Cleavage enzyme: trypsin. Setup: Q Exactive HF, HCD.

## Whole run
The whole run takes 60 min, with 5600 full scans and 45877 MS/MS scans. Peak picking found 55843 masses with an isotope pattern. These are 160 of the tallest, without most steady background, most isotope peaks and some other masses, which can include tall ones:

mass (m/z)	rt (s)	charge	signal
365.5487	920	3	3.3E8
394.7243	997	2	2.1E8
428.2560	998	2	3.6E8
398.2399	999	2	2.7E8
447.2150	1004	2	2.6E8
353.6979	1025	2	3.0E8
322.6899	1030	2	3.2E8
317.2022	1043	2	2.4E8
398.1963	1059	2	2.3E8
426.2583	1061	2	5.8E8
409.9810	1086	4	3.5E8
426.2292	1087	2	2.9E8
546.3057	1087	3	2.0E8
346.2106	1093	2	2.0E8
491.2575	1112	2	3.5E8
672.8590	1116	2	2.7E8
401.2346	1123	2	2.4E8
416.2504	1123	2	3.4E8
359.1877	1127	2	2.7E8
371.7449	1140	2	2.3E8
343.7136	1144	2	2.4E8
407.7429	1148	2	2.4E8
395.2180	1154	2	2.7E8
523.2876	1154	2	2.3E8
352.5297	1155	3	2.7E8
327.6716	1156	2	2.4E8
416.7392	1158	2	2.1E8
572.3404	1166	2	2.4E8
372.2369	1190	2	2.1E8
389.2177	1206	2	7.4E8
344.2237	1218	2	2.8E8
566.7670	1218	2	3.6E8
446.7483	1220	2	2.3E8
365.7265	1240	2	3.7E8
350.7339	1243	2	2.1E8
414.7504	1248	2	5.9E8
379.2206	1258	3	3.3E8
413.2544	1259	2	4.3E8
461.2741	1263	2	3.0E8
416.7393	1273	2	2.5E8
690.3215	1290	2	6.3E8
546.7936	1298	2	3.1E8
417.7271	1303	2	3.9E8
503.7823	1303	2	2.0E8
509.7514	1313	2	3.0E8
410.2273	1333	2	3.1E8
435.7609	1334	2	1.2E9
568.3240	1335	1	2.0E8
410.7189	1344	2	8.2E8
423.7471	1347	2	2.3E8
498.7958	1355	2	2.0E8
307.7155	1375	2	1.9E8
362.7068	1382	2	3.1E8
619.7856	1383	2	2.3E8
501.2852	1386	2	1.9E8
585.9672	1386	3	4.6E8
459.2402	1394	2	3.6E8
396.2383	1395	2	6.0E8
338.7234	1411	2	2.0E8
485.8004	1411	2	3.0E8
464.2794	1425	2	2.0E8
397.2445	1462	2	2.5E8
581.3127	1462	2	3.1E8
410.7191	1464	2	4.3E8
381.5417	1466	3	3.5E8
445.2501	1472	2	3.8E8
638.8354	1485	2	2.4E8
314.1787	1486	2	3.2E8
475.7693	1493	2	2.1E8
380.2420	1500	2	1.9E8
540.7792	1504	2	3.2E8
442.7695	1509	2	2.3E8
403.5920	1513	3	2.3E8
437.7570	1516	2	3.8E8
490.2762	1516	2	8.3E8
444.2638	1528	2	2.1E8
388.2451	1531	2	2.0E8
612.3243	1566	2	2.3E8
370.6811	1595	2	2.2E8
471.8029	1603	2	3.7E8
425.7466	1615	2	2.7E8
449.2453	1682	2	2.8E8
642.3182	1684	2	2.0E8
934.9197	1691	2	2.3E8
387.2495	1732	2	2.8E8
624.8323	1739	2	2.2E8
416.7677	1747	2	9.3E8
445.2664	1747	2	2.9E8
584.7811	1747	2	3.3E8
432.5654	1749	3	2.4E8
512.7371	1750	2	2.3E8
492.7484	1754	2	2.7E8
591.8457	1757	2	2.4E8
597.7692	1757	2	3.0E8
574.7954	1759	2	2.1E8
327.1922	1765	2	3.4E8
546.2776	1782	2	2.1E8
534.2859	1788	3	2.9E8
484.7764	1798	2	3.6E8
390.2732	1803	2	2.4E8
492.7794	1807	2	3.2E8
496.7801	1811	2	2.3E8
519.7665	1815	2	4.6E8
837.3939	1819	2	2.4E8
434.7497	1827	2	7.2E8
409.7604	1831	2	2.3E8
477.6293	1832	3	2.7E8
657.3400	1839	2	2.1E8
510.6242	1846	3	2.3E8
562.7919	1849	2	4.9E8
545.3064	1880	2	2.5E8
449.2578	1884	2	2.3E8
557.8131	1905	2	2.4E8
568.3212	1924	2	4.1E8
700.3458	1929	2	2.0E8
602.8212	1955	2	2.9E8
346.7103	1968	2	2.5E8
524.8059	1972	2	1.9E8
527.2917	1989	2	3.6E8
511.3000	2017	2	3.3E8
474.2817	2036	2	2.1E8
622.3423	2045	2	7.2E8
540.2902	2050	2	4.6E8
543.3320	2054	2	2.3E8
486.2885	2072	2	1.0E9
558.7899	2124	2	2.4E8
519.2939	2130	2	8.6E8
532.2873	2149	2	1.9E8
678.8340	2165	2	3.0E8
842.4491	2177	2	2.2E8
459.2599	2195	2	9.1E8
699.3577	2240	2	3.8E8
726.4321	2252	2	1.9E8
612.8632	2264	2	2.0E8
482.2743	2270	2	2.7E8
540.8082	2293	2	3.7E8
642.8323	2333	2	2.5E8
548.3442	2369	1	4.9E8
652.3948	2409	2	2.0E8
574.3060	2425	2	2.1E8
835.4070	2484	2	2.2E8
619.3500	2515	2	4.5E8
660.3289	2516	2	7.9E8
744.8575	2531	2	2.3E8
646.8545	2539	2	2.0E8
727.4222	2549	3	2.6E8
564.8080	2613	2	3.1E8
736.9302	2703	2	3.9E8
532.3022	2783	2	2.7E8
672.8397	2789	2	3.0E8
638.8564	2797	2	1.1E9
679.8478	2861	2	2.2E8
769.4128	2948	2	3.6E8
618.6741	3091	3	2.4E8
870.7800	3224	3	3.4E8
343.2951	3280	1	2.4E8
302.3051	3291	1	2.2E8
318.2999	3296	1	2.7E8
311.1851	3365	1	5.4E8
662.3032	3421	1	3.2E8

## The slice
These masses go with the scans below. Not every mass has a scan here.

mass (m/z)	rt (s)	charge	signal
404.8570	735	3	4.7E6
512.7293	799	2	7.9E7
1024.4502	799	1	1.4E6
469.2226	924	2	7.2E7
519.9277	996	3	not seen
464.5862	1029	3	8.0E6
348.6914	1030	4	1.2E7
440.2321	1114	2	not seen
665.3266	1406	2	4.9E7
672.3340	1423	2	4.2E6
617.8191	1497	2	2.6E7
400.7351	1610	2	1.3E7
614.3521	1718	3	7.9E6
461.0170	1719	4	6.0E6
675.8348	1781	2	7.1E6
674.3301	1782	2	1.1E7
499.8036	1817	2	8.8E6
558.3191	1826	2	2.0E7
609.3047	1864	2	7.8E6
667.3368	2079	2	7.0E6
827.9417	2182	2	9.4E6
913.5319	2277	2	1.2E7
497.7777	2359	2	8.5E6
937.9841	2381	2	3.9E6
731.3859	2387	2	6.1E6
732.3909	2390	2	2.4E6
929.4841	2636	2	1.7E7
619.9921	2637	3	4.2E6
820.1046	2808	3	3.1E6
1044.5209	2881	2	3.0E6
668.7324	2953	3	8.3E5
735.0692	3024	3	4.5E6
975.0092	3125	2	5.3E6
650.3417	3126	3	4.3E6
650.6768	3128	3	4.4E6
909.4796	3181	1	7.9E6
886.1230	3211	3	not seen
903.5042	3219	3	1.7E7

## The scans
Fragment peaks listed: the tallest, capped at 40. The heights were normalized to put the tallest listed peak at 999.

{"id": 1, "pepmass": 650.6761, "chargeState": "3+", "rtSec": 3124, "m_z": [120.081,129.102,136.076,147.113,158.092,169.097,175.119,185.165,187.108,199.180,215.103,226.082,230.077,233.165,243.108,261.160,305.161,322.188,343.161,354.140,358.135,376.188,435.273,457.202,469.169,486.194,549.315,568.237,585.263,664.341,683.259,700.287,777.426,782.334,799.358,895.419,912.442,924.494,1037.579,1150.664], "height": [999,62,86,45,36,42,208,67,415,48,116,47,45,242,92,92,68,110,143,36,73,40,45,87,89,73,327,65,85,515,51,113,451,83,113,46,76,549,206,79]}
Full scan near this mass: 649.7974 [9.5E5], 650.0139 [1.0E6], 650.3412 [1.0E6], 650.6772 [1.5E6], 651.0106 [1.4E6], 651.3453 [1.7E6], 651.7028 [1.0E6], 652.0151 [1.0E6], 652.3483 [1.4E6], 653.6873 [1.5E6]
First choice: DVQNQDVLLFIDNIFR at M+1 99%
Annotated peaks:
y1+ 175.119
y2+ 322.188
y3+ 435.273
y4+ 549.315
y5+ 664.341
y6+ 777.426
y7+ 924.494
y8+ 1037.579
y9+ 1150.664
b2+ 215.103
b3+ 343.161
b4+ 457.202
b5+ 585.263
b6+ 700.287
b7+ 799.358
b8+ 912.442
y1-NH3+ 158.092
y2-NH3+ 305.161
b5-NH3+ 568.237
b6-NH3+ 683.259
b7-NH3+ 782.334
b8-NH3+ 895.419
a2+ 187.108
internal DN 230.077
internal LF-CO 233.165
internal QN 243.108
internal LF 261.160
internal NQD 358.135
internal FID 376.188
internal QNQD 486.194
imm F 120.081

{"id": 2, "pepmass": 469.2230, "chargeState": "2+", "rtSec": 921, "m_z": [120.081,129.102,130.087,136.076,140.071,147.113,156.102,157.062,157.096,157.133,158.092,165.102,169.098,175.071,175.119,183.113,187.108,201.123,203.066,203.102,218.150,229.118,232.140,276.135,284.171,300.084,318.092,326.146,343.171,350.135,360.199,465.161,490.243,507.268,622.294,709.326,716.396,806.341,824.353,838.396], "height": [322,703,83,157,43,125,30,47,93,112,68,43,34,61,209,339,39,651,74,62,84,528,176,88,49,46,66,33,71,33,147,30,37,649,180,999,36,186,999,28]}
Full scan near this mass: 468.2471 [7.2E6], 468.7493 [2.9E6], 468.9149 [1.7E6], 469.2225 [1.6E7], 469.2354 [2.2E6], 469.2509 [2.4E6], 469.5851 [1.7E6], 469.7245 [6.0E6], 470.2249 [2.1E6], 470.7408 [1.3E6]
First choice: IDSDFQGR 99%
Annotated peaks:
y1+ 175.119
y2+ 232.140
y3+ 360.199
y4+ 507.268
y5+ 622.294
y6+ 709.326
y7+ 824.353
b2+ 229.118
y1-NH3+ 158.092
y3-NH3+ 343.171
y4-NH3+ 490.243
y7-H2O+ 806.341
a2+ 201.123
internal DS-CO 175.071
internal DS 203.066
internal FQ 276.135
internal DSD-H2O 300.084
internal DSD 318.092
internal SDF 350.135
internal DSDF 465.161
imm F 120.081

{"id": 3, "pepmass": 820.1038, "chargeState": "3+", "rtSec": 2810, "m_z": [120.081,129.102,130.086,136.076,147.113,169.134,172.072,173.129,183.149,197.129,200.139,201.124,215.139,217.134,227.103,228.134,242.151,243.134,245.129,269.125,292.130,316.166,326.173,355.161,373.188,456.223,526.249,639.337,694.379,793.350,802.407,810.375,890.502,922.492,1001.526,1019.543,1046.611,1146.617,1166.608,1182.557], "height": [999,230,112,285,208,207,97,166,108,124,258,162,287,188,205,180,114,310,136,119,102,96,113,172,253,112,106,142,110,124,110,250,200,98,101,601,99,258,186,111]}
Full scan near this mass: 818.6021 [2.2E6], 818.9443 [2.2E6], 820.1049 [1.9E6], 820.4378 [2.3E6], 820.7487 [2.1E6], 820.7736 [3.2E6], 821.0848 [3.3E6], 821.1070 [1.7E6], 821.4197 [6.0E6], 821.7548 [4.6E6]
First choice: GNPVSLAGEFIQVGAQAPDFTLVK 90%
Annotated peaks:
y1+ 147.113
y8+ 890.502
y11+ 1146.617
b2+ 172.072
b3+ 269.125
y1-H2O+ 129.102
y1-NH3+ 130.086
y9-NH3+ 1001.526
internal VGA 228.134
internal LAG 242.151
imm F 120.081

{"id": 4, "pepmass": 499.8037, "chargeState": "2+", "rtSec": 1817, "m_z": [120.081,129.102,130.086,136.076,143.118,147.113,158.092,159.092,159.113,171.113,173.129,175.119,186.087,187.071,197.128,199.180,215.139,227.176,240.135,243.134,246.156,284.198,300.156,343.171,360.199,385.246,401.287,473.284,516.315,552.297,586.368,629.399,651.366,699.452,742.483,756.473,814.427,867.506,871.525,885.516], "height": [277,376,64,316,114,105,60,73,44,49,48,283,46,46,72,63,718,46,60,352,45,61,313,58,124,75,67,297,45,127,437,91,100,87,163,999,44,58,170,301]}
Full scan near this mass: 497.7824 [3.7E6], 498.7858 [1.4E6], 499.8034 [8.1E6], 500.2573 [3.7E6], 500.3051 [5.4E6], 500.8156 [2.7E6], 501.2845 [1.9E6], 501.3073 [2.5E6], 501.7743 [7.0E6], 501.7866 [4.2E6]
First choice: LEGLLLNAR 99%
Annotated peaks:
y1+ 175.119
y2+ 246.156
y3+ 360.199
y4+ 473.284
y5+ 586.368
y6+ 699.452
y7+ 756.473
y8+ 885.516
b2+ 243.134
b3+ 300.156
y1-NH3+ 158.092
y3-NH3+ 343.171
y8-H2O+ 867.506
a2+ 215.139
internal GL-CO 143.118
internal GL 171.113
internal NA 186.087
internal EG 187.071
internal LL-CO 199.180
internal LL 227.176
internal GLL 284.198

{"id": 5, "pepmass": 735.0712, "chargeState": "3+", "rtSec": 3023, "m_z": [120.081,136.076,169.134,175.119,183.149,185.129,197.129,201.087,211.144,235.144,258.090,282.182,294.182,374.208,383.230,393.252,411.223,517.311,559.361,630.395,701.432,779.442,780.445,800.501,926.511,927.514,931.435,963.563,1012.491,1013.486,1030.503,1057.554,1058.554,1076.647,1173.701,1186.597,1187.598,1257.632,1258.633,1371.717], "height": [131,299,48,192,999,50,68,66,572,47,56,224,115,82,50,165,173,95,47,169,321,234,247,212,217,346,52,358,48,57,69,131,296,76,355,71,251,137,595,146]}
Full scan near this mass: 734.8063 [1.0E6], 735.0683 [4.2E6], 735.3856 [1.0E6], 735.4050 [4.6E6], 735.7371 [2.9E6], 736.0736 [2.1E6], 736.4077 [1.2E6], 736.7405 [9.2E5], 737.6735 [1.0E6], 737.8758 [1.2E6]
First choice: GSMFNTPPVVPIYVALQTLR 90%
Annotated peaks:
y1+ 175.119
y4+ 517.311
y5+ 630.395
y6+ 701.432
y7+ 800.501
y8+ 963.563
y9+ 1076.647
y10+ 1173.701
b9+ 931.435
b10+ 1030.503
b3-H2O+ 258.090
b10-H2O+ 1012.491
b10-NH3+ 1013.486
internal PPV 294.182
internal PIY 374.208
internal PPVV 393.252
imm F 120.081
imm Y 136.076

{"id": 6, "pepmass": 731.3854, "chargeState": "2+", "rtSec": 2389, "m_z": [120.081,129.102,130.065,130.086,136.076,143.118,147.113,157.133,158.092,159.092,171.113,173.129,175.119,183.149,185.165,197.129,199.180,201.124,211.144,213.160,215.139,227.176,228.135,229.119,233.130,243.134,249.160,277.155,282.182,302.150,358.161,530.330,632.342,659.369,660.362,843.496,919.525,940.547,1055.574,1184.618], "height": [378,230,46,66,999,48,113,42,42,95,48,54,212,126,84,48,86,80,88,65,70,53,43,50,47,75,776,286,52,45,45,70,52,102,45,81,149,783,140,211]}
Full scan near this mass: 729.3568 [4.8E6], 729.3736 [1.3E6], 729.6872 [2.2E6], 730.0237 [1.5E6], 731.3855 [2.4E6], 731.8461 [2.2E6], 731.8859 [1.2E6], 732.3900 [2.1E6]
First choice: YLEDPLAEEILR at M+1 70%; or YLEDPLAEELLR at M+1 30%
The I/L forms fit the peaks equally well.
Annotated peaks (best match):
y1+ 175.119
y4+ 530.330
y5+ 659.369
y7+ 843.496
y8+ 940.547
y9+ 1055.574
y10+ 1184.618
b2+ 277.155
y1-NH3+ 158.092
a2+ 249.160
internal PL-CO 183.149
internal IL-CO 199.180
internal PL 211.144
internal LE-CO 215.139
internal IL 227.176
internal LE 243.134
internal PLA 282.182
internal LED 358.161
imm Y 136.076

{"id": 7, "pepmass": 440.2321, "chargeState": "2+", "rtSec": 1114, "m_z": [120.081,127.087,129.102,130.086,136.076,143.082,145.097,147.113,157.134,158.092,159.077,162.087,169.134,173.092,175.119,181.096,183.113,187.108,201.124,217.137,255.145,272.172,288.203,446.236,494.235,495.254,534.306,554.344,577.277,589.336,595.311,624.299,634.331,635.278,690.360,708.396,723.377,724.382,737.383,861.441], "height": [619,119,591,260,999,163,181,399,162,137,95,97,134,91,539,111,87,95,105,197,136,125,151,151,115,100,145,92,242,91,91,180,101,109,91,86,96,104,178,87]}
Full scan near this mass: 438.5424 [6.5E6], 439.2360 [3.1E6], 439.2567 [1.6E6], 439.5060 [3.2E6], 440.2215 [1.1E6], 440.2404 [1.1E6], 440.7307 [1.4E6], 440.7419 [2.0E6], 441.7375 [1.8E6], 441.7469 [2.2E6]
First choice: AALENSFK 99%
Annotated peaks:
y1+ 147.113
y4+ 495.254
y5+ 624.299
y6+ 737.383
b2+ 143.082
y1-H2O+ 129.102
y1-NH3+ 130.086
imm F 120.081

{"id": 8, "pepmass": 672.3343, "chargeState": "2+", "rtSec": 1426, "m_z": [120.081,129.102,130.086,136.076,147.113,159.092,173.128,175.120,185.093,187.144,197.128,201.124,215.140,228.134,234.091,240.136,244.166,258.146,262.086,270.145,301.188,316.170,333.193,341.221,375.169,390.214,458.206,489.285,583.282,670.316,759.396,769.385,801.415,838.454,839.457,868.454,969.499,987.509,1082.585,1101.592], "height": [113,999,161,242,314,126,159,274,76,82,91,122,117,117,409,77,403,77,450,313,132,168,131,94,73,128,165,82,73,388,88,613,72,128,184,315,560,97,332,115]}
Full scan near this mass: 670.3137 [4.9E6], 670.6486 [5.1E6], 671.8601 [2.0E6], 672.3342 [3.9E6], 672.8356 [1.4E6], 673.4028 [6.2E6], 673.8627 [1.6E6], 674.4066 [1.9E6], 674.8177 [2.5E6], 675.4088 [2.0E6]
First choice: SC[Propionamide]LTVVSTSGYR 75%; or another sequence or form 25%
Annotated peaks:
y1+ 175.120
y5+ 583.282
y6+ 670.316
y7+ 769.385
y8+ 868.454
y9+ 969.499
y10+ 1082.585
b2+ 262.086
b3+ 375.169
b4-H2O+ 458.206
a2+ 234.091
internal TV-CO 173.128
internal LT-CO 187.144
internal LT-H2O 197.128
internal TV 201.124
internal LT 215.140
imm Y 136.076

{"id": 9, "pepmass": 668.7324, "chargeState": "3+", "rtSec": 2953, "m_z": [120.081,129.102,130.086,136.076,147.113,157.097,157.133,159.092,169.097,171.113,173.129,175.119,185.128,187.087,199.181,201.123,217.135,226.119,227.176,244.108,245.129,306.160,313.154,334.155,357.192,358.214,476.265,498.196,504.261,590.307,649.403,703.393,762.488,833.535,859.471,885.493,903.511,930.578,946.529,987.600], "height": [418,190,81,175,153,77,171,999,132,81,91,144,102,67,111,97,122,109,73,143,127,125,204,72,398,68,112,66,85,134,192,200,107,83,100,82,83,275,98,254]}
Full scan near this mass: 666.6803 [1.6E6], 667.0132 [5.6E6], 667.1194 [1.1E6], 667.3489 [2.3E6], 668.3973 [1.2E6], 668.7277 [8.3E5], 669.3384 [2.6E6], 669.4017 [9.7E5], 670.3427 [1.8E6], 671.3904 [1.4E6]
First choice: GPHGAAVLLSLGPAIFLTLR at M+1 90%
Annotated peaks:
y1+ 175.119
y5+ 649.403
y6+ 762.488
y7+ 833.535
y8+ 930.578
y9+ 987.600
b7+ 590.307
b8+ 703.393
b10+ 903.511
b10-H2O+ 885.493
internal GPA 226.119
imm F 120.081

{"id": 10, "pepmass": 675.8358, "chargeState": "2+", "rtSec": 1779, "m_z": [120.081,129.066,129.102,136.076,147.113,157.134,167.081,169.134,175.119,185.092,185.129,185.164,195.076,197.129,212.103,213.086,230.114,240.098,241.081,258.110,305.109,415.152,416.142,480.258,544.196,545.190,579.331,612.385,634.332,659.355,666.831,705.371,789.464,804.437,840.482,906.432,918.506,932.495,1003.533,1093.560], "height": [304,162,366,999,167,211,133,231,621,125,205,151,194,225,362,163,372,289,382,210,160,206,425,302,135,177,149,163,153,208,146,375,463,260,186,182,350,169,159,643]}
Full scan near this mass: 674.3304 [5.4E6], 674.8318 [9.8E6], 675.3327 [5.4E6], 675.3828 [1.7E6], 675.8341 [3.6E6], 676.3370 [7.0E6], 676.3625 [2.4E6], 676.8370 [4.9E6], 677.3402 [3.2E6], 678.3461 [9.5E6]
First choice: QEGDELPVSAFR at M+3 99%
Annotated peaks:
y1+ 175.119
y4+ 480.258
y5+ 579.331
y7+ 789.464
y8+ 918.506
b2+ 258.110
y6-NH3+ 659.355
b2-H2O+ 240.098
b2-NH3+ 241.081
a2+ 230.114
imm F 120.081

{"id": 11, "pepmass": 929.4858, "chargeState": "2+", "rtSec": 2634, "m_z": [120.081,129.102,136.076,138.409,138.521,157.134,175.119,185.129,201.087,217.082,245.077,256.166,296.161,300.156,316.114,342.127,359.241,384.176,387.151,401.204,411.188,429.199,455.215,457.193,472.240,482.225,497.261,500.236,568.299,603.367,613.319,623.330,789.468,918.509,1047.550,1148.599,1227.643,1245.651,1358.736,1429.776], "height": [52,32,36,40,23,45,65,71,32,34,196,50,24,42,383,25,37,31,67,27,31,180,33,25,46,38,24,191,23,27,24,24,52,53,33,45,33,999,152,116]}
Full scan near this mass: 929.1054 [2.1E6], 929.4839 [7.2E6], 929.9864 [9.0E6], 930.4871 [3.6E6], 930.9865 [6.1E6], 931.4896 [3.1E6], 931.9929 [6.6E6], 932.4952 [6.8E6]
First choice: DEALALPTEESVMIALR 99%
Annotated peaks:
y1+ 175.119
y3+ 359.241
y5+ 603.367
y7+ 789.468
y8+ 918.509
y9+ 1047.550
y10+ 1148.599
y11+ 1245.651
y11++ 623.330
y12+ 1358.736
y13+ 1429.776
b2+ 245.077
b3+ 316.114
b4+ 429.199
b5+ 500.236
b6+ 613.319
y11-H2O+ 1227.643
b4-H2O+ 411.188
b5-H2O+ 482.225
a2+ 217.082
a4+ 401.204
a5+ 472.240
internal AL-CO 157.134
internal AL 185.129
internal EA 201.087
internal ALA 256.166
internal PTEE 457.193

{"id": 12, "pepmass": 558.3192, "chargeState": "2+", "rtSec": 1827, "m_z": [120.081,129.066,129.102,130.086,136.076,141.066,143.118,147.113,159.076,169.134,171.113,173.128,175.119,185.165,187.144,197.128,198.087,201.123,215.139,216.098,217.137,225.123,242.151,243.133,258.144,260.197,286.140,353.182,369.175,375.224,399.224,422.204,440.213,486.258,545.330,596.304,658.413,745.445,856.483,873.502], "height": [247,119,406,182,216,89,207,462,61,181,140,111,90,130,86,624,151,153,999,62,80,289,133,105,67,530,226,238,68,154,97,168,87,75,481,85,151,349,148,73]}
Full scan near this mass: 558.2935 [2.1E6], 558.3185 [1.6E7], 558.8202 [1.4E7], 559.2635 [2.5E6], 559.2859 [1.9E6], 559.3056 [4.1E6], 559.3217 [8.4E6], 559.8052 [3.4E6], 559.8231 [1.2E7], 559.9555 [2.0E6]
First choice: ELQSIGLDIK 99%
Annotated peaks:
y1+ 147.113
y2+ 260.197
y3+ 375.224
y5+ 545.330
y6+ 658.413
y7+ 745.445
y8+ 873.502
b2+ 243.133
y1-H2O+ 129.102
y1-NH3+ 130.086
y8-NH3+ 856.483
b2-H2O+ 225.123
b3-H2O+ 353.182
b4-H2O+ 440.213
a2+ 215.139
internal IG-CO 143.118
internal IG 171.113
internal SI-CO 173.128
internal QS-H2O 198.087
internal SI 201.123
internal QS 216.098
internal LQ 242.151
internal SIG 258.144
internal GLD 286.140
internal IGLD 399.224

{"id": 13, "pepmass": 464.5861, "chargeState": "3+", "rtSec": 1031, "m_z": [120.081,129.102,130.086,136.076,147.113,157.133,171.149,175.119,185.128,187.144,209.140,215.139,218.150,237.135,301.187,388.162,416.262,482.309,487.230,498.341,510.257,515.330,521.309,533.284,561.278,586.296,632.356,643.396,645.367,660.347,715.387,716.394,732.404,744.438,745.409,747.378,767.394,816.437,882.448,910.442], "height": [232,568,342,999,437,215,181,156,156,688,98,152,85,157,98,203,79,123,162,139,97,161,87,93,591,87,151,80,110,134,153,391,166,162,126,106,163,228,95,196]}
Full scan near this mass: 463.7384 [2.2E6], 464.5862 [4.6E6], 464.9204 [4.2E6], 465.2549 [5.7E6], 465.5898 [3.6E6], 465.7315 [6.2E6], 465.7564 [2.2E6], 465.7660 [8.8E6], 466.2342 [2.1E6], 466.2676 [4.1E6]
First choice: FREAGVSYHVVK 90%
Annotated peaks:
y1+ 147.113
y4+ 482.309
y5+ 645.367
y6+ 732.404
b5+ 561.278
b6+ 660.347
b7+ 747.378
b8+ 910.442
y1-H2O+ 129.102
y1-NH3+ 130.086
b4-NH3+ 487.230
a5+ 533.284
a6+ 632.356
a8+ 882.448
internal HV-CO 209.140
internal HV 237.135
internal SYH 388.162
imm F 120.081
imm Y 136.076

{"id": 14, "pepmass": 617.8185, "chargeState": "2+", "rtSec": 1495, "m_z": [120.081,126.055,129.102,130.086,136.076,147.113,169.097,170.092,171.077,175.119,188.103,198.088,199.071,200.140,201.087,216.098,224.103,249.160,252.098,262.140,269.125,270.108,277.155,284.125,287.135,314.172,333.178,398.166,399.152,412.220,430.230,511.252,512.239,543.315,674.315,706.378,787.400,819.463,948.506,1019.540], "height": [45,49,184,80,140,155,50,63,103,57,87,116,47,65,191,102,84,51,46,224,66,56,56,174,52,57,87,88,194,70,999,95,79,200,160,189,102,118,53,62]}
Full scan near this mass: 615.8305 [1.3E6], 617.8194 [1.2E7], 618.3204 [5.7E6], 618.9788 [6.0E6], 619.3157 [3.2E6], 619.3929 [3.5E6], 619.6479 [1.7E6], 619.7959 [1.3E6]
First choice: QSAELYLPADK 99%
Annotated peaks:
y1+ 147.113
y2+ 262.140
y3+ 333.178
y4+ 430.230
y5+ 543.315
y6+ 706.378
y7+ 819.463
y8+ 948.506
y9+ 1019.540
b2+ 216.098
b3+ 287.135
y1-H2O+ 129.102
y1-NH3+ 130.086
y4-H2O+ 412.220
b2-H2O+ 198.088
b2-NH3+ 199.071
b3-H2O+ 269.125
b3-NH3+ 270.108
b4-H2O+ 398.166
b4-NH3+ 399.152
b5-H2O+ 511.252
b5-NH3+ 512.239
b6-H2O+ 674.315
b7-H2O+ 787.400
a2+ 188.103
internal PA 169.097
internal AE 201.087
internal LY-CO 249.160
internal LY 277.155
internal PAD 284.125
internal AEL 314.172
imm Y 136.076

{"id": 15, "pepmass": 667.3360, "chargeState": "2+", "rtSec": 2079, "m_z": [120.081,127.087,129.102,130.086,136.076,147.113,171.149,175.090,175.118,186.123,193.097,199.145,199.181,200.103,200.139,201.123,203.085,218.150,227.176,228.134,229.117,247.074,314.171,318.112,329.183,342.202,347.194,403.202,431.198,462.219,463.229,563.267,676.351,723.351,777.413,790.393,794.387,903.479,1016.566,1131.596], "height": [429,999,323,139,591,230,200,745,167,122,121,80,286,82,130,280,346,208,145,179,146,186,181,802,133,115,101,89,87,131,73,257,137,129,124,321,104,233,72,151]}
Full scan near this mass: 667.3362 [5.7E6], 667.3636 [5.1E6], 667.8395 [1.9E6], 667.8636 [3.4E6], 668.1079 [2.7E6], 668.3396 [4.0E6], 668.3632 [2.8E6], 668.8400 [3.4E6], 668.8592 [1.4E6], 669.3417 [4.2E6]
First choice: AMDLLNITDEAK 99%
Annotated peaks:
y1+ 147.113
y2+ 218.150
y3+ 347.194
y4+ 462.219
y5+ 563.267
y6+ 676.351
y7+ 790.393
y8+ 903.479
y9+ 1016.566
y10+ 1131.596
b2+ 203.085
b3+ 318.112
b4+ 431.198
y1-H2O+ 129.102
y1-NH3+ 130.086
y2-H2O+ 200.139
y2-NH3+ 201.123
y3-H2O+ 329.183
a2+ 175.090
a4+ 403.202
internal LL-CO 199.181
internal LL 227.176
internal LN 228.134
internal DL 229.117
internal MD 247.074
internal DLL 342.202

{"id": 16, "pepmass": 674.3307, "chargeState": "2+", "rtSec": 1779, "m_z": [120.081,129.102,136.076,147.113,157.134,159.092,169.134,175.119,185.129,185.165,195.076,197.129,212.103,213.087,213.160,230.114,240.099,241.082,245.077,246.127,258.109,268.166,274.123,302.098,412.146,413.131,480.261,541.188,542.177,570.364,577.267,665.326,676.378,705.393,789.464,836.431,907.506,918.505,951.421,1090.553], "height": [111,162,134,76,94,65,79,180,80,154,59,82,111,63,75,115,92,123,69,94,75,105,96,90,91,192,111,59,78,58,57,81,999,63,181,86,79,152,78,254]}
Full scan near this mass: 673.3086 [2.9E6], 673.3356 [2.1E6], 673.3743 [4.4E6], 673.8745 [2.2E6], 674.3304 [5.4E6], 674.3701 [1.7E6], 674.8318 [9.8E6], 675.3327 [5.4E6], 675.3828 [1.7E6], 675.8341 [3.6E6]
First choice: QEGDELPVSAFR 99%
Annotated peaks:
y1+ 175.119
y4+ 480.261
y6+ 676.378
y7+ 789.464
y8+ 918.505
y10+ 1090.553
b2+ 258.109
b2-H2O+ 240.099
b2-NH3+ 241.082
b4-H2O+ 412.146
b4-NH3+ 413.131
b5-H2O+ 541.188
b5-NH3+ 542.177
a2+ 230.114
parent-H2O++ 665.326
internal PV-CO 169.134
internal PV 197.129
internal DE 245.077
internal EGD 302.098
imm F 120.081

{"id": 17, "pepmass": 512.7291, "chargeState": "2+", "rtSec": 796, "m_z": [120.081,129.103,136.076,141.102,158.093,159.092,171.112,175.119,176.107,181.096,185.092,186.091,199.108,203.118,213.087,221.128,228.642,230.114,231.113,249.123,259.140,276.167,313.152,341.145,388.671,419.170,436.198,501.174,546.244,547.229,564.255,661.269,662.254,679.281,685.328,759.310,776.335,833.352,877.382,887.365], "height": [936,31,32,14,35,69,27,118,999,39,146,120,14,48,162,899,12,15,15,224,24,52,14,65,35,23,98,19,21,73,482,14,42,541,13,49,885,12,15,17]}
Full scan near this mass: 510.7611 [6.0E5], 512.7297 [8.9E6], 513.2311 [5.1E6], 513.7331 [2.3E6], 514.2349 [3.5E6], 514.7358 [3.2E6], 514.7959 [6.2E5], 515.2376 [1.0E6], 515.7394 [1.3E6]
First choice: FTPDQC[Carbamidomethyl]TR 99%
Annotated peaks:
y1+ 175.119
y2+ 276.167
y3+ 436.198
y4+ 564.255
y5+ 679.281
y6+ 776.335
y6++ 388.671
y7+ 877.382
b2+ 249.123
y1-NH3+ 158.093
y2-NH3+ 259.140
y3-NH3+ 419.170
y4-H2O+ 546.244
y4-NH3+ 547.229
y5-H2O+ 661.269
y5-NH3+ 662.254
y6-NH3+ 759.310
b2-H2O+ 231.113
a2+ 221.128
internal TP-CO 171.112
internal TP-H2O 181.096
internal PD-CO 185.092
internal TP 199.108
internal PD 213.087
internal PDQ 341.145
internal PDQC[Carbamidomethyl] 501.174
imm F 120.081

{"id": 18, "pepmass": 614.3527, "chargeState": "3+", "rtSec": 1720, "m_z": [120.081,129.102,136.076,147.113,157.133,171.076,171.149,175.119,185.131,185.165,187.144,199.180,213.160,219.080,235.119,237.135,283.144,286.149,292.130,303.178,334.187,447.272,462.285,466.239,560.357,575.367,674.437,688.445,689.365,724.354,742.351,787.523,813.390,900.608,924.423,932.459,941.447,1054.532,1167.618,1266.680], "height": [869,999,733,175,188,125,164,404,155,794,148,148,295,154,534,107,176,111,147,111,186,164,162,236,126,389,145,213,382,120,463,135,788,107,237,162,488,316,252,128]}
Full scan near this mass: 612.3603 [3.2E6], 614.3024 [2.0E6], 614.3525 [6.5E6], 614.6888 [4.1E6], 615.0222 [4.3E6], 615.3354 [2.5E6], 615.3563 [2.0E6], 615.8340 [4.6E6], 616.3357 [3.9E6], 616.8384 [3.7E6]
First choice: VLKPHVLLQAEFYQR 99%
Annotated peaks:
y1+ 175.119
y2+ 303.178
y3+ 466.239
y5+ 742.351
y6+ 813.390
y7+ 941.447
y8+ 1054.532
y9+ 1167.618
y10+ 1266.680
b2+ 213.160
b5+ 575.367
b6+ 674.437
b7+ 787.523
b8+ 900.608
y2-NH3+ 286.149
y7-NH3+ 924.423
a2+ 185.165
internal PH 235.119
internal HV 237.135
internal YQ 292.130
internal PHV 334.187
internal PHVL 447.272
internal KPHV 462.285
internal PHVLL 560.357
imm F 120.081
imm Y 136.076

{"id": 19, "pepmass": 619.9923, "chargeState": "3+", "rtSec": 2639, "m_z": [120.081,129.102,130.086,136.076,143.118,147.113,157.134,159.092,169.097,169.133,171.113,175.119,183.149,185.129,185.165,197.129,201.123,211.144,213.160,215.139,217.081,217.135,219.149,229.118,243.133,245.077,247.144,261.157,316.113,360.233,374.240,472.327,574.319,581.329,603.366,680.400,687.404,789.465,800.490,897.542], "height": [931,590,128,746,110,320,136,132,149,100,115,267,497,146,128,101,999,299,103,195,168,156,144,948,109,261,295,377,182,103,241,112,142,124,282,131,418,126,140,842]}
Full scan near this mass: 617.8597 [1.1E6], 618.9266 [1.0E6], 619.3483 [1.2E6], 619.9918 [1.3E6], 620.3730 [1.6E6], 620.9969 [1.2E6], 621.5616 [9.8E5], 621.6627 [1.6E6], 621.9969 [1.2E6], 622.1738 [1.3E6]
Same neutral mass as scan 11, at another charge and at about the same time. Shared peaks include that scan's b2+, b3+, y1+, y5+ and y7+.
First choice: DEALALPTEESVMIALR 90%
Annotated peaks:
y1+ 175.119
y4+ 472.327
y5+ 603.366
y7+ 789.465
b2+ 245.077
b3+ 316.113
a2+ 217.081

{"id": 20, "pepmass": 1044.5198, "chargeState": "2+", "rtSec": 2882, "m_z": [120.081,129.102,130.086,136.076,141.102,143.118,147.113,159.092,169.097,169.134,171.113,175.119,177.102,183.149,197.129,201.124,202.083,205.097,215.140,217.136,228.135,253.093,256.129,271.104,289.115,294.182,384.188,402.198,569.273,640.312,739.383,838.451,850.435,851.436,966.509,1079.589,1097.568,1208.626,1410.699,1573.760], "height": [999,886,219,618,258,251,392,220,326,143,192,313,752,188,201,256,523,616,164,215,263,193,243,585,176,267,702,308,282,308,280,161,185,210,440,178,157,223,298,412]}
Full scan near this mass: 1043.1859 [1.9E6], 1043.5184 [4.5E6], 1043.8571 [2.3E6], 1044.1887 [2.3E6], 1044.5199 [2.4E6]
First choice: NSSLIYSDEIGGLVASMGFK 99%
Annotated peaks:
y1+ 147.113
y2+ 294.182
y5+ 569.273
y6+ 640.312
y7+ 739.383
y10+ 966.509
y11+ 1079.589
y12+ 1208.626
y14+ 1410.699
y15+ 1573.760
b2+ 202.083
b3+ 289.115
b4+ 402.198
y1-H2O+ 129.102
y1-NH3+ 130.086
b3-H2O+ 271.104
b4-H2O+ 384.188
internal IG-CO 143.118
internal IG 171.113
internal GF-CO 177.102
internal SL 201.124
internal GF 205.097
internal IGG 228.135
imm F 120.081
imm Y 136.076

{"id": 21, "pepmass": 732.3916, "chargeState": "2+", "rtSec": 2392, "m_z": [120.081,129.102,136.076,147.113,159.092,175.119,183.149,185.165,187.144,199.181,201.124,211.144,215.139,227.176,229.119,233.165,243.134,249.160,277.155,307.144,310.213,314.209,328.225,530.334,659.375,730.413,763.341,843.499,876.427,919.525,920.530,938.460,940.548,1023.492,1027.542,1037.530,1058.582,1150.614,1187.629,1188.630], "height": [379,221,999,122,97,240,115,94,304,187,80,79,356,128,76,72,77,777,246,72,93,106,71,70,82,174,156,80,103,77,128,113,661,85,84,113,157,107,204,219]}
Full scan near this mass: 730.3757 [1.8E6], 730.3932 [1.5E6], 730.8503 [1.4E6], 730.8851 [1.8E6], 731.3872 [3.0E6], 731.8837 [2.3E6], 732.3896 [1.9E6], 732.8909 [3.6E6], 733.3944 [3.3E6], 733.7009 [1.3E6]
First choice: YLEDPLAEEILR at M+3 70%; or YLEDPLAEELLR at M+3 30%
The I/L forms fit the peaks equally well.
Annotated peaks (best match):
y1+ 175.119
y4+ 530.334
y5+ 659.375
y6+ 730.413
y7+ 843.499
y8+ 940.548
b2+ 277.155
a2+ 249.160
internal PL-CO 183.149
internal IL-CO 199.181
internal PL 211.144
internal LE-CO 215.139
internal IL 227.176
internal LE 243.134
imm Y 136.076

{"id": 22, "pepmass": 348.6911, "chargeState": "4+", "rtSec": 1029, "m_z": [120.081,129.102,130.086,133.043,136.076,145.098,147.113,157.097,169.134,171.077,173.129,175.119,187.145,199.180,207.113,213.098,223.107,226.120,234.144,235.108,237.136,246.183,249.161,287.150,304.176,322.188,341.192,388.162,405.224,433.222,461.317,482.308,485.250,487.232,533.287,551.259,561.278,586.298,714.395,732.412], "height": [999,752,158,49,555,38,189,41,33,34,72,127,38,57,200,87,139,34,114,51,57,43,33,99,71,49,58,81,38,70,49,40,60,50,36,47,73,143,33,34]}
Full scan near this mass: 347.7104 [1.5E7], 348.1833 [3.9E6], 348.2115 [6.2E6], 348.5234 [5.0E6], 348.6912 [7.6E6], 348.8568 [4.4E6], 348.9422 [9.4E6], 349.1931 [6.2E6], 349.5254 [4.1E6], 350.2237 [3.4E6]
The same neutral mass as scan 13, in a different charge state and at about the same time. The peaks in common include scan 13's b5+, y1+, y4+ and y6+.
First choice: FREAGVSYHVVK 99%
Annotated peaks:
y1+ 147.113
y2+ 246.183
y3++ 173.129
y4+ 482.308
y6+ 732.412
b2+ 304.176
b3+ 433.222
b5+ 561.278
y1-H2O+ 129.102
y1-NH3+ 130.086
y6-H2O+ 714.395
b2-NH3+ 287.150
b4-NH3+ 487.232
a3+ 405.224
a5+ 533.287
internal GV 157.097
internal HV 237.136
internal SYH 388.162
imm F 120.081
imm Y 136.076

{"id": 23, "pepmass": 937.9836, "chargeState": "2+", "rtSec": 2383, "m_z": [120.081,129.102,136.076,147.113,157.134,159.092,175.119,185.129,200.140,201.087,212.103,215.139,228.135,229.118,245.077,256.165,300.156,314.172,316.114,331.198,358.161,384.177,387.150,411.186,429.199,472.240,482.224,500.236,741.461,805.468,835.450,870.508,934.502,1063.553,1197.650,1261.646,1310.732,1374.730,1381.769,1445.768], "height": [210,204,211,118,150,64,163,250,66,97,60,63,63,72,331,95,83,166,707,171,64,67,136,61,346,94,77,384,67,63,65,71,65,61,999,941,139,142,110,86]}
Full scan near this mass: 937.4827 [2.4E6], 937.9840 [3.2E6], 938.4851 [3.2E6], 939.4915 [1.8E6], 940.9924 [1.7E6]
First choice: DEALALPTEESVM[Oxidation]IALR at M+1 99%
Annotated peaks:
y1+ 175.119
y7+ 805.468
y8+ 934.502
y9+ 1063.553
y11+ 1261.646
y12+ 1374.730
y13+ 1445.768
b2+ 245.077
b3+ 316.114
b4+ 429.199
b5+ 500.236
y7-CH4SO+ 741.461
y8-CH4SO+ 870.508
y11-CH4SO+ 1197.650
y12-CH4SO+ 1310.732
y13-CH4SO+ 1381.769
b4-H2O+ 411.186
b5-H2O+ 482.224
a5+ 472.240
internal AL-CO 157.134
internal AL 185.129
internal EA 201.087
internal ALA 256.165
internal EAL 314.172

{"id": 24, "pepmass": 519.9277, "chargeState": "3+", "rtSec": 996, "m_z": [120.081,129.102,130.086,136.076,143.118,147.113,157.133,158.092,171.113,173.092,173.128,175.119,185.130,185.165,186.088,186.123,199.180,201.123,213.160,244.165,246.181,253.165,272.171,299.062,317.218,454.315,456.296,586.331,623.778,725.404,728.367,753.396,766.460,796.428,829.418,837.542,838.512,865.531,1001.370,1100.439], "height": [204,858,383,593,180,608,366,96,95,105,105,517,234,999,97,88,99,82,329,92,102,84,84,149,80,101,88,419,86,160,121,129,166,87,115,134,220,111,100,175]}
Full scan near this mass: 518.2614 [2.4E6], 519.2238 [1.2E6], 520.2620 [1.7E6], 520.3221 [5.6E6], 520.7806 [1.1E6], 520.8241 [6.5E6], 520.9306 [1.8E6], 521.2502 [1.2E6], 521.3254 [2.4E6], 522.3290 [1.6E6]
First choice: VIVGPC[Carbamidomethyl]NDRDDAVK 90%
Annotated peaks:
y1+ 147.113
y2+ 246.181
y3+ 317.218
y11++ 623.778
b2+ 213.160
y1-H2O+ 129.102
y1-NH3+ 130.086
a2+ 185.165
Likely interfering peptide: ALLRPTNVR (2+, m/z 520.32): y1+ 175.119, b2+ 185.130, b4+ 454.315, y5+ 586.331, b7+ 766.460, b8+ 865.531

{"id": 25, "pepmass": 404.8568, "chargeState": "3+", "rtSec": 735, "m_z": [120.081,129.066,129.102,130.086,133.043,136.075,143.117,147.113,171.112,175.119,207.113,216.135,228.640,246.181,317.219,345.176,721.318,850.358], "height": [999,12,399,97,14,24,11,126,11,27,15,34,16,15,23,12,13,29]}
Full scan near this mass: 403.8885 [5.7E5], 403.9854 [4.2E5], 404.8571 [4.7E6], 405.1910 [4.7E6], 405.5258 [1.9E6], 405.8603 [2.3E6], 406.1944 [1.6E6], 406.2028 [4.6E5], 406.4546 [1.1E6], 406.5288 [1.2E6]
First choice: FSKEC[Carbamidomethyl]EDAVK 95%
Annotated peaks:
y1+ 147.113
y2+ 246.181
y3+ 317.219
y6+ 721.318
y7+ 850.358
y1-H2O+ 129.102
y1-NH3+ 130.086
a2+ 207.113
internal AV-CO 143.117
internal AV 171.112
internal SK 216.135
internal SKE 345.176
imm F 120.081
imm C(cam) 133.043

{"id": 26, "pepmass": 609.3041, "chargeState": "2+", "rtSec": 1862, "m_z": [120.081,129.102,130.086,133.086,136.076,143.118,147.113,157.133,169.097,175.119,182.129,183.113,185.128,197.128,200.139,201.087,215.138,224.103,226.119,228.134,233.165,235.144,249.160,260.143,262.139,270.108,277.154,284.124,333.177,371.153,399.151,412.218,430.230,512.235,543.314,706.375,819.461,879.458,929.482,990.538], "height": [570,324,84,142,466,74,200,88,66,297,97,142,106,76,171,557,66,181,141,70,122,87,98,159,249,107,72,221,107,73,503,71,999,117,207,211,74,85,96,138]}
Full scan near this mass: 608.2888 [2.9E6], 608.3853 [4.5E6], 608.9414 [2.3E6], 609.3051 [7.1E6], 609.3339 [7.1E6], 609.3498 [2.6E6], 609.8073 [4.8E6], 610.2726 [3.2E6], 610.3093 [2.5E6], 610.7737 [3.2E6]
Relative to scan 14, the neutral mass is about 17.03 Da lighter. The peaks in common include scan 14's y1+, y2+, y3+, y4+, y5+, y6+ and y7+. Shifted by that mass: scan 14's b3+ to 270.108.
First choice: [Gln->pyro-Glu]-QSAELYLPADK 99%
Annotated peaks:
y1+ 147.113
y2+ 262.139
y3+ 333.177
y4+ 430.230
y5+ 543.314
y6+ 706.375
y7+ 819.461
b3+ 270.108
b4+ 399.151
b5+ 512.235
y1-H2O+ 129.102
y1-NH3+ 130.086
y4-H2O+ 412.218
internal PA 169.097
internal AE 201.087
internal LY-CO 249.160
internal LY 277.154
internal PAD 284.124
imm Y 136.076

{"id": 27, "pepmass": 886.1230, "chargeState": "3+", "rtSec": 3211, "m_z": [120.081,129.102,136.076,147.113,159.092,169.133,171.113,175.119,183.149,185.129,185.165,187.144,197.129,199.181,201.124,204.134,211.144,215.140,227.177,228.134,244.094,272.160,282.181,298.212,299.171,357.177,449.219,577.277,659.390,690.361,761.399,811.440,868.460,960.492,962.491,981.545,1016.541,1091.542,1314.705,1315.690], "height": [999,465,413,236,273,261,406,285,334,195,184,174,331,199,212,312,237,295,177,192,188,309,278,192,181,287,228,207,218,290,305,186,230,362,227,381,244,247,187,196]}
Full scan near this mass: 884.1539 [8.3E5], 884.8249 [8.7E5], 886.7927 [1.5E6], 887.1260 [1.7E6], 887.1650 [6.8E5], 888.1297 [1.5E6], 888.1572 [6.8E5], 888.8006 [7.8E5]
First choice: ELNWAVLGVGVIANEMAQALQNMGK 90%
Annotated peaks:
y1+ 147.113
y2+ 204.134
y4+ 449.219
y5+ 577.277
y6+ 690.361
y7+ 761.399
y9+ 960.492
y10+ 1091.542
b3+ 357.177
y1-H2O+ 129.102
a2+ 215.140
internal IAN 299.171
imm W 159.092

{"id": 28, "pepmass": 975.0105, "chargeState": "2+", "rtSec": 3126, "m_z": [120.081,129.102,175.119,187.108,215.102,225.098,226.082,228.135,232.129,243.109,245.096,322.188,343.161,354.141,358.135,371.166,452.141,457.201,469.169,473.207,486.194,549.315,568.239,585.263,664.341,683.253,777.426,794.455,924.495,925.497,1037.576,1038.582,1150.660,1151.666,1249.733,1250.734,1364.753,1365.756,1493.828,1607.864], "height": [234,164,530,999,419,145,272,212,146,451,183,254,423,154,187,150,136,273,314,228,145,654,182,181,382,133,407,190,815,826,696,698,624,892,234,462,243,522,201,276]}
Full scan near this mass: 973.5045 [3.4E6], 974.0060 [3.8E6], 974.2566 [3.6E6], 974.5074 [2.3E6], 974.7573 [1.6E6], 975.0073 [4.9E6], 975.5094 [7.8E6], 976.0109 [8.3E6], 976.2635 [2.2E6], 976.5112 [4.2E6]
First choice: DVQNQDVLLFIDNIFR 99%
Annotated peaks:
y1+ 175.119
y2+ 322.188
y4+ 549.315
y5+ 664.341
y6+ 777.426
y7+ 924.495
y8+ 1037.576
y9+ 1150.660
y10+ 1249.733
y11+ 1364.753
b2+ 215.102
b3+ 343.161
b4+ 457.201
b5+ 585.263
b5-NH3+ 568.239
a2+ 187.108
internal VQ 228.135
internal QN 243.109
internal NQD 358.135
internal QNQ 371.166
internal QNQD 486.194
imm F 120.081
y7+ M+1 925.497
y8+ M+1 1038.582

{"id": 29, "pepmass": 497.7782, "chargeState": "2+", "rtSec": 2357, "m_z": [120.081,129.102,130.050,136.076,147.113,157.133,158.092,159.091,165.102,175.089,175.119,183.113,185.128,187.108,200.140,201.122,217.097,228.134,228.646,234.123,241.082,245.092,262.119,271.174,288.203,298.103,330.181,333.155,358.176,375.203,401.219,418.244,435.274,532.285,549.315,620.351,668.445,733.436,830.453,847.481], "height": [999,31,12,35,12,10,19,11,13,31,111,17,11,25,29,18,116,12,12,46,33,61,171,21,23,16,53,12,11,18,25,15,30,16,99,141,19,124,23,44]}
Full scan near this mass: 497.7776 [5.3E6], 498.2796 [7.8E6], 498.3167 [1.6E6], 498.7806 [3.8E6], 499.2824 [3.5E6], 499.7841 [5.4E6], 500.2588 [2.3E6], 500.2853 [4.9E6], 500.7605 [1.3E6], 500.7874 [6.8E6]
First choice: FNLANFIR 99%
Annotated peaks:
y1+ 175.119
y2+ 288.203
y3+ 435.274
y4+ 549.315
y5+ 620.351
y6+ 733.436
y7+ 847.481
b2+ 262.119
b3+ 375.203
y1-NH3+ 158.092
y2-NH3+ 271.174
y3-NH3+ 418.244
y4-NH3+ 532.285
y7-NH3+ 830.453
b2-NH3+ 245.092
b3-NH3+ 358.176
a2+ 234.123
internal LA-CO 157.133
internal LA 185.128
internal NL-CO 200.140
internal NL 228.134
internal ANF 333.155
imm F 120.081

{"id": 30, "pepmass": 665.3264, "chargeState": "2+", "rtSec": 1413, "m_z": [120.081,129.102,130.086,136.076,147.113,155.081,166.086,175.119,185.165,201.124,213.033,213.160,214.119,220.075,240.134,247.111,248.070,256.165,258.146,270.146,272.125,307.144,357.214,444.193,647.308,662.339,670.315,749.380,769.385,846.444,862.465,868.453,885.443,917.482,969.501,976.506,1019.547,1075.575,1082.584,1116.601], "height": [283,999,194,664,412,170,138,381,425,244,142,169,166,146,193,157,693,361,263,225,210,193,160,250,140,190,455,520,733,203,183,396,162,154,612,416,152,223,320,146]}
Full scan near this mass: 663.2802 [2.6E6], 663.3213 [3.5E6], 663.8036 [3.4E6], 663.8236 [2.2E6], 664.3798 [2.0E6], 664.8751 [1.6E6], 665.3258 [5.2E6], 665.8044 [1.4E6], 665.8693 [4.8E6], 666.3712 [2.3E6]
First choice: SC[Carbamidomethyl]LTVVSTSGYR 99%
Annotated peaks:
y1+ 175.119
y6+ 670.315
y7+ 769.385
y8+ 868.453
y9+ 969.501
y10+ 1082.584
b2+ 248.070
b4-H2O+ 444.193
a2+ 220.075
imm Y 136.076
Likely interfering peptide: AAIVNISSNGGSIK (2+, m/z 665.87): y1+ 147.113, b3+ 256.165, y8+ 749.380, y9+ 862.465, y10+ 976.506, y11+ 1075.575

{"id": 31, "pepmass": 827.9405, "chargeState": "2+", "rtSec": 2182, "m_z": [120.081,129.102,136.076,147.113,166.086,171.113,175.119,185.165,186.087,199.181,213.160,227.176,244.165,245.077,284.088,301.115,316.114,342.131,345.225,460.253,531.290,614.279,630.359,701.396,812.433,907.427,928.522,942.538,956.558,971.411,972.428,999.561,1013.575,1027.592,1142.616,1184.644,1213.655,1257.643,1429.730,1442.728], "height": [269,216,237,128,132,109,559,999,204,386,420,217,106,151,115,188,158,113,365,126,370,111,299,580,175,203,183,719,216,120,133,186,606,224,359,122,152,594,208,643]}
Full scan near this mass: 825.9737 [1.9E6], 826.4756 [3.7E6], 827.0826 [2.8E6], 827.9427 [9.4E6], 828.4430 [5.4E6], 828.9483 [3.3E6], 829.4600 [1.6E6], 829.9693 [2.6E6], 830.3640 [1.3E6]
First choice: VIGQDEAIQAVADAVR 99%
Annotated peaks:
y1+ 175.119
y3+ 345.225
y4+ 460.253
y5+ 531.290
y6+ 630.359
y7+ 701.396
y9+ 942.538
y10+ 1013.575
y11+ 1142.616
y12+ 1257.643
y14+ 1442.728
b2+ 213.160
y8-NH3+ 812.433
a2+ 185.165
internal IG 171.113
internal GQ 186.087
internal DE 245.077
internal GQD 301.115
internal DEA 316.114

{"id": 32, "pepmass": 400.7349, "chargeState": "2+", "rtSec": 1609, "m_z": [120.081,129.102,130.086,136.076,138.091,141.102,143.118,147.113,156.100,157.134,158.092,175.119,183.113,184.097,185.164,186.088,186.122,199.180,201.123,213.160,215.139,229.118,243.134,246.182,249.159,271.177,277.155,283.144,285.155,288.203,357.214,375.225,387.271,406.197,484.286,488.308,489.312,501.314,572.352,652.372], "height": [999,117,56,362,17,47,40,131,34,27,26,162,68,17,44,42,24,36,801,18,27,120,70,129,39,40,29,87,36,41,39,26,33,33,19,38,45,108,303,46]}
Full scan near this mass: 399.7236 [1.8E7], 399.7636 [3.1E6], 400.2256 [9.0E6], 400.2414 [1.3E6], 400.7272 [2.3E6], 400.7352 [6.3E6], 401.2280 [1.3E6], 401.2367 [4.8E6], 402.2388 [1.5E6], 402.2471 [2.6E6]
First choice: VEANVIR 90%
Annotated peaks:
y1+ 175.119
y2+ 288.203
y3+ 387.271
y4+ 501.314
y5+ 572.352
b2+ 229.118
y1-NH3+ 158.092
y2-NH3+ 271.177
y4-NH3+ 484.286
a2+ 201.123
internal ANV 285.155

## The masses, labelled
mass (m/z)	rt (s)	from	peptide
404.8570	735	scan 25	FSKEC[Carbamidomethyl]EDAVK
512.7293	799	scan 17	FTPDQC[Carbamidomethyl]TR
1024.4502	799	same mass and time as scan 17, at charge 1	FTPDQC[Carbamidomethyl]TR
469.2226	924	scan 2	IDSDFQGR
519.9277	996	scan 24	VIVGPC[Carbamidomethyl]NDRDDAVK
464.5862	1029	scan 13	FREAGVSYHVVK
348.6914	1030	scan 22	FREAGVSYHVVK
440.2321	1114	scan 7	AALENSFK
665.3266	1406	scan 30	SC[Carbamidomethyl]LTVVSTSGYR
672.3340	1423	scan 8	SC[Propionamide]LTVVSTSGYR (uncertain)
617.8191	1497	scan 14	QSAELYLPADK
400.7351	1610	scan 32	VEANVIR
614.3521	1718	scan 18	VLKPHVLLQAEFYQR
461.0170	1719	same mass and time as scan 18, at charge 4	VLKPHVLLQAEFYQR
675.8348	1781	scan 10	QEGDELPVSAFR at M+3
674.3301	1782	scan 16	QEGDELPVSAFR
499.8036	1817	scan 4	LEGLLLNAR
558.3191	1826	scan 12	ELQSIGLDIK
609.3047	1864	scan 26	[Gln->pyro-Glu]-QSAELYLPADK
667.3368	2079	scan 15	AMDLLNITDEAK
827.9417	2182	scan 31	VIGQDEAIQAVADAVR
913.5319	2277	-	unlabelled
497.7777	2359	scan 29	FNLANFIR
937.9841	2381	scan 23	DEALALPTEESVM[Oxidation]IALR at M+1
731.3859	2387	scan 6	YLEDPLAEEILR at M+1 (I or L uncertain)
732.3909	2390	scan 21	YLEDPLAEEILR at M+3 (I or L uncertain)
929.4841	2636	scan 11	DEALALPTEESVMIALR
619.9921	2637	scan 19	DEALALPTEESVMIALR
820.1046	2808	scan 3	GNPVSLAGEFIQVGAQAPDFTLVK
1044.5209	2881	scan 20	NSSLIYSDEIGGLVASMGFK
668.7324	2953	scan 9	GPHGAAVLLSLGPAIFLTLR at M+1
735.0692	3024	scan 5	GSMFNTPPVVPIYVALQTLR
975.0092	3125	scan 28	DVQNQDVLLFIDNIFR
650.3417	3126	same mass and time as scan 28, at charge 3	DVQNQDVLLFIDNIFR
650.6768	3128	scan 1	DVQNQDVLLFIDNIFR at M+1
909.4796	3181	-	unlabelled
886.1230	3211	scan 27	ELNWAVLGVGVIANEMAQALQNMGK
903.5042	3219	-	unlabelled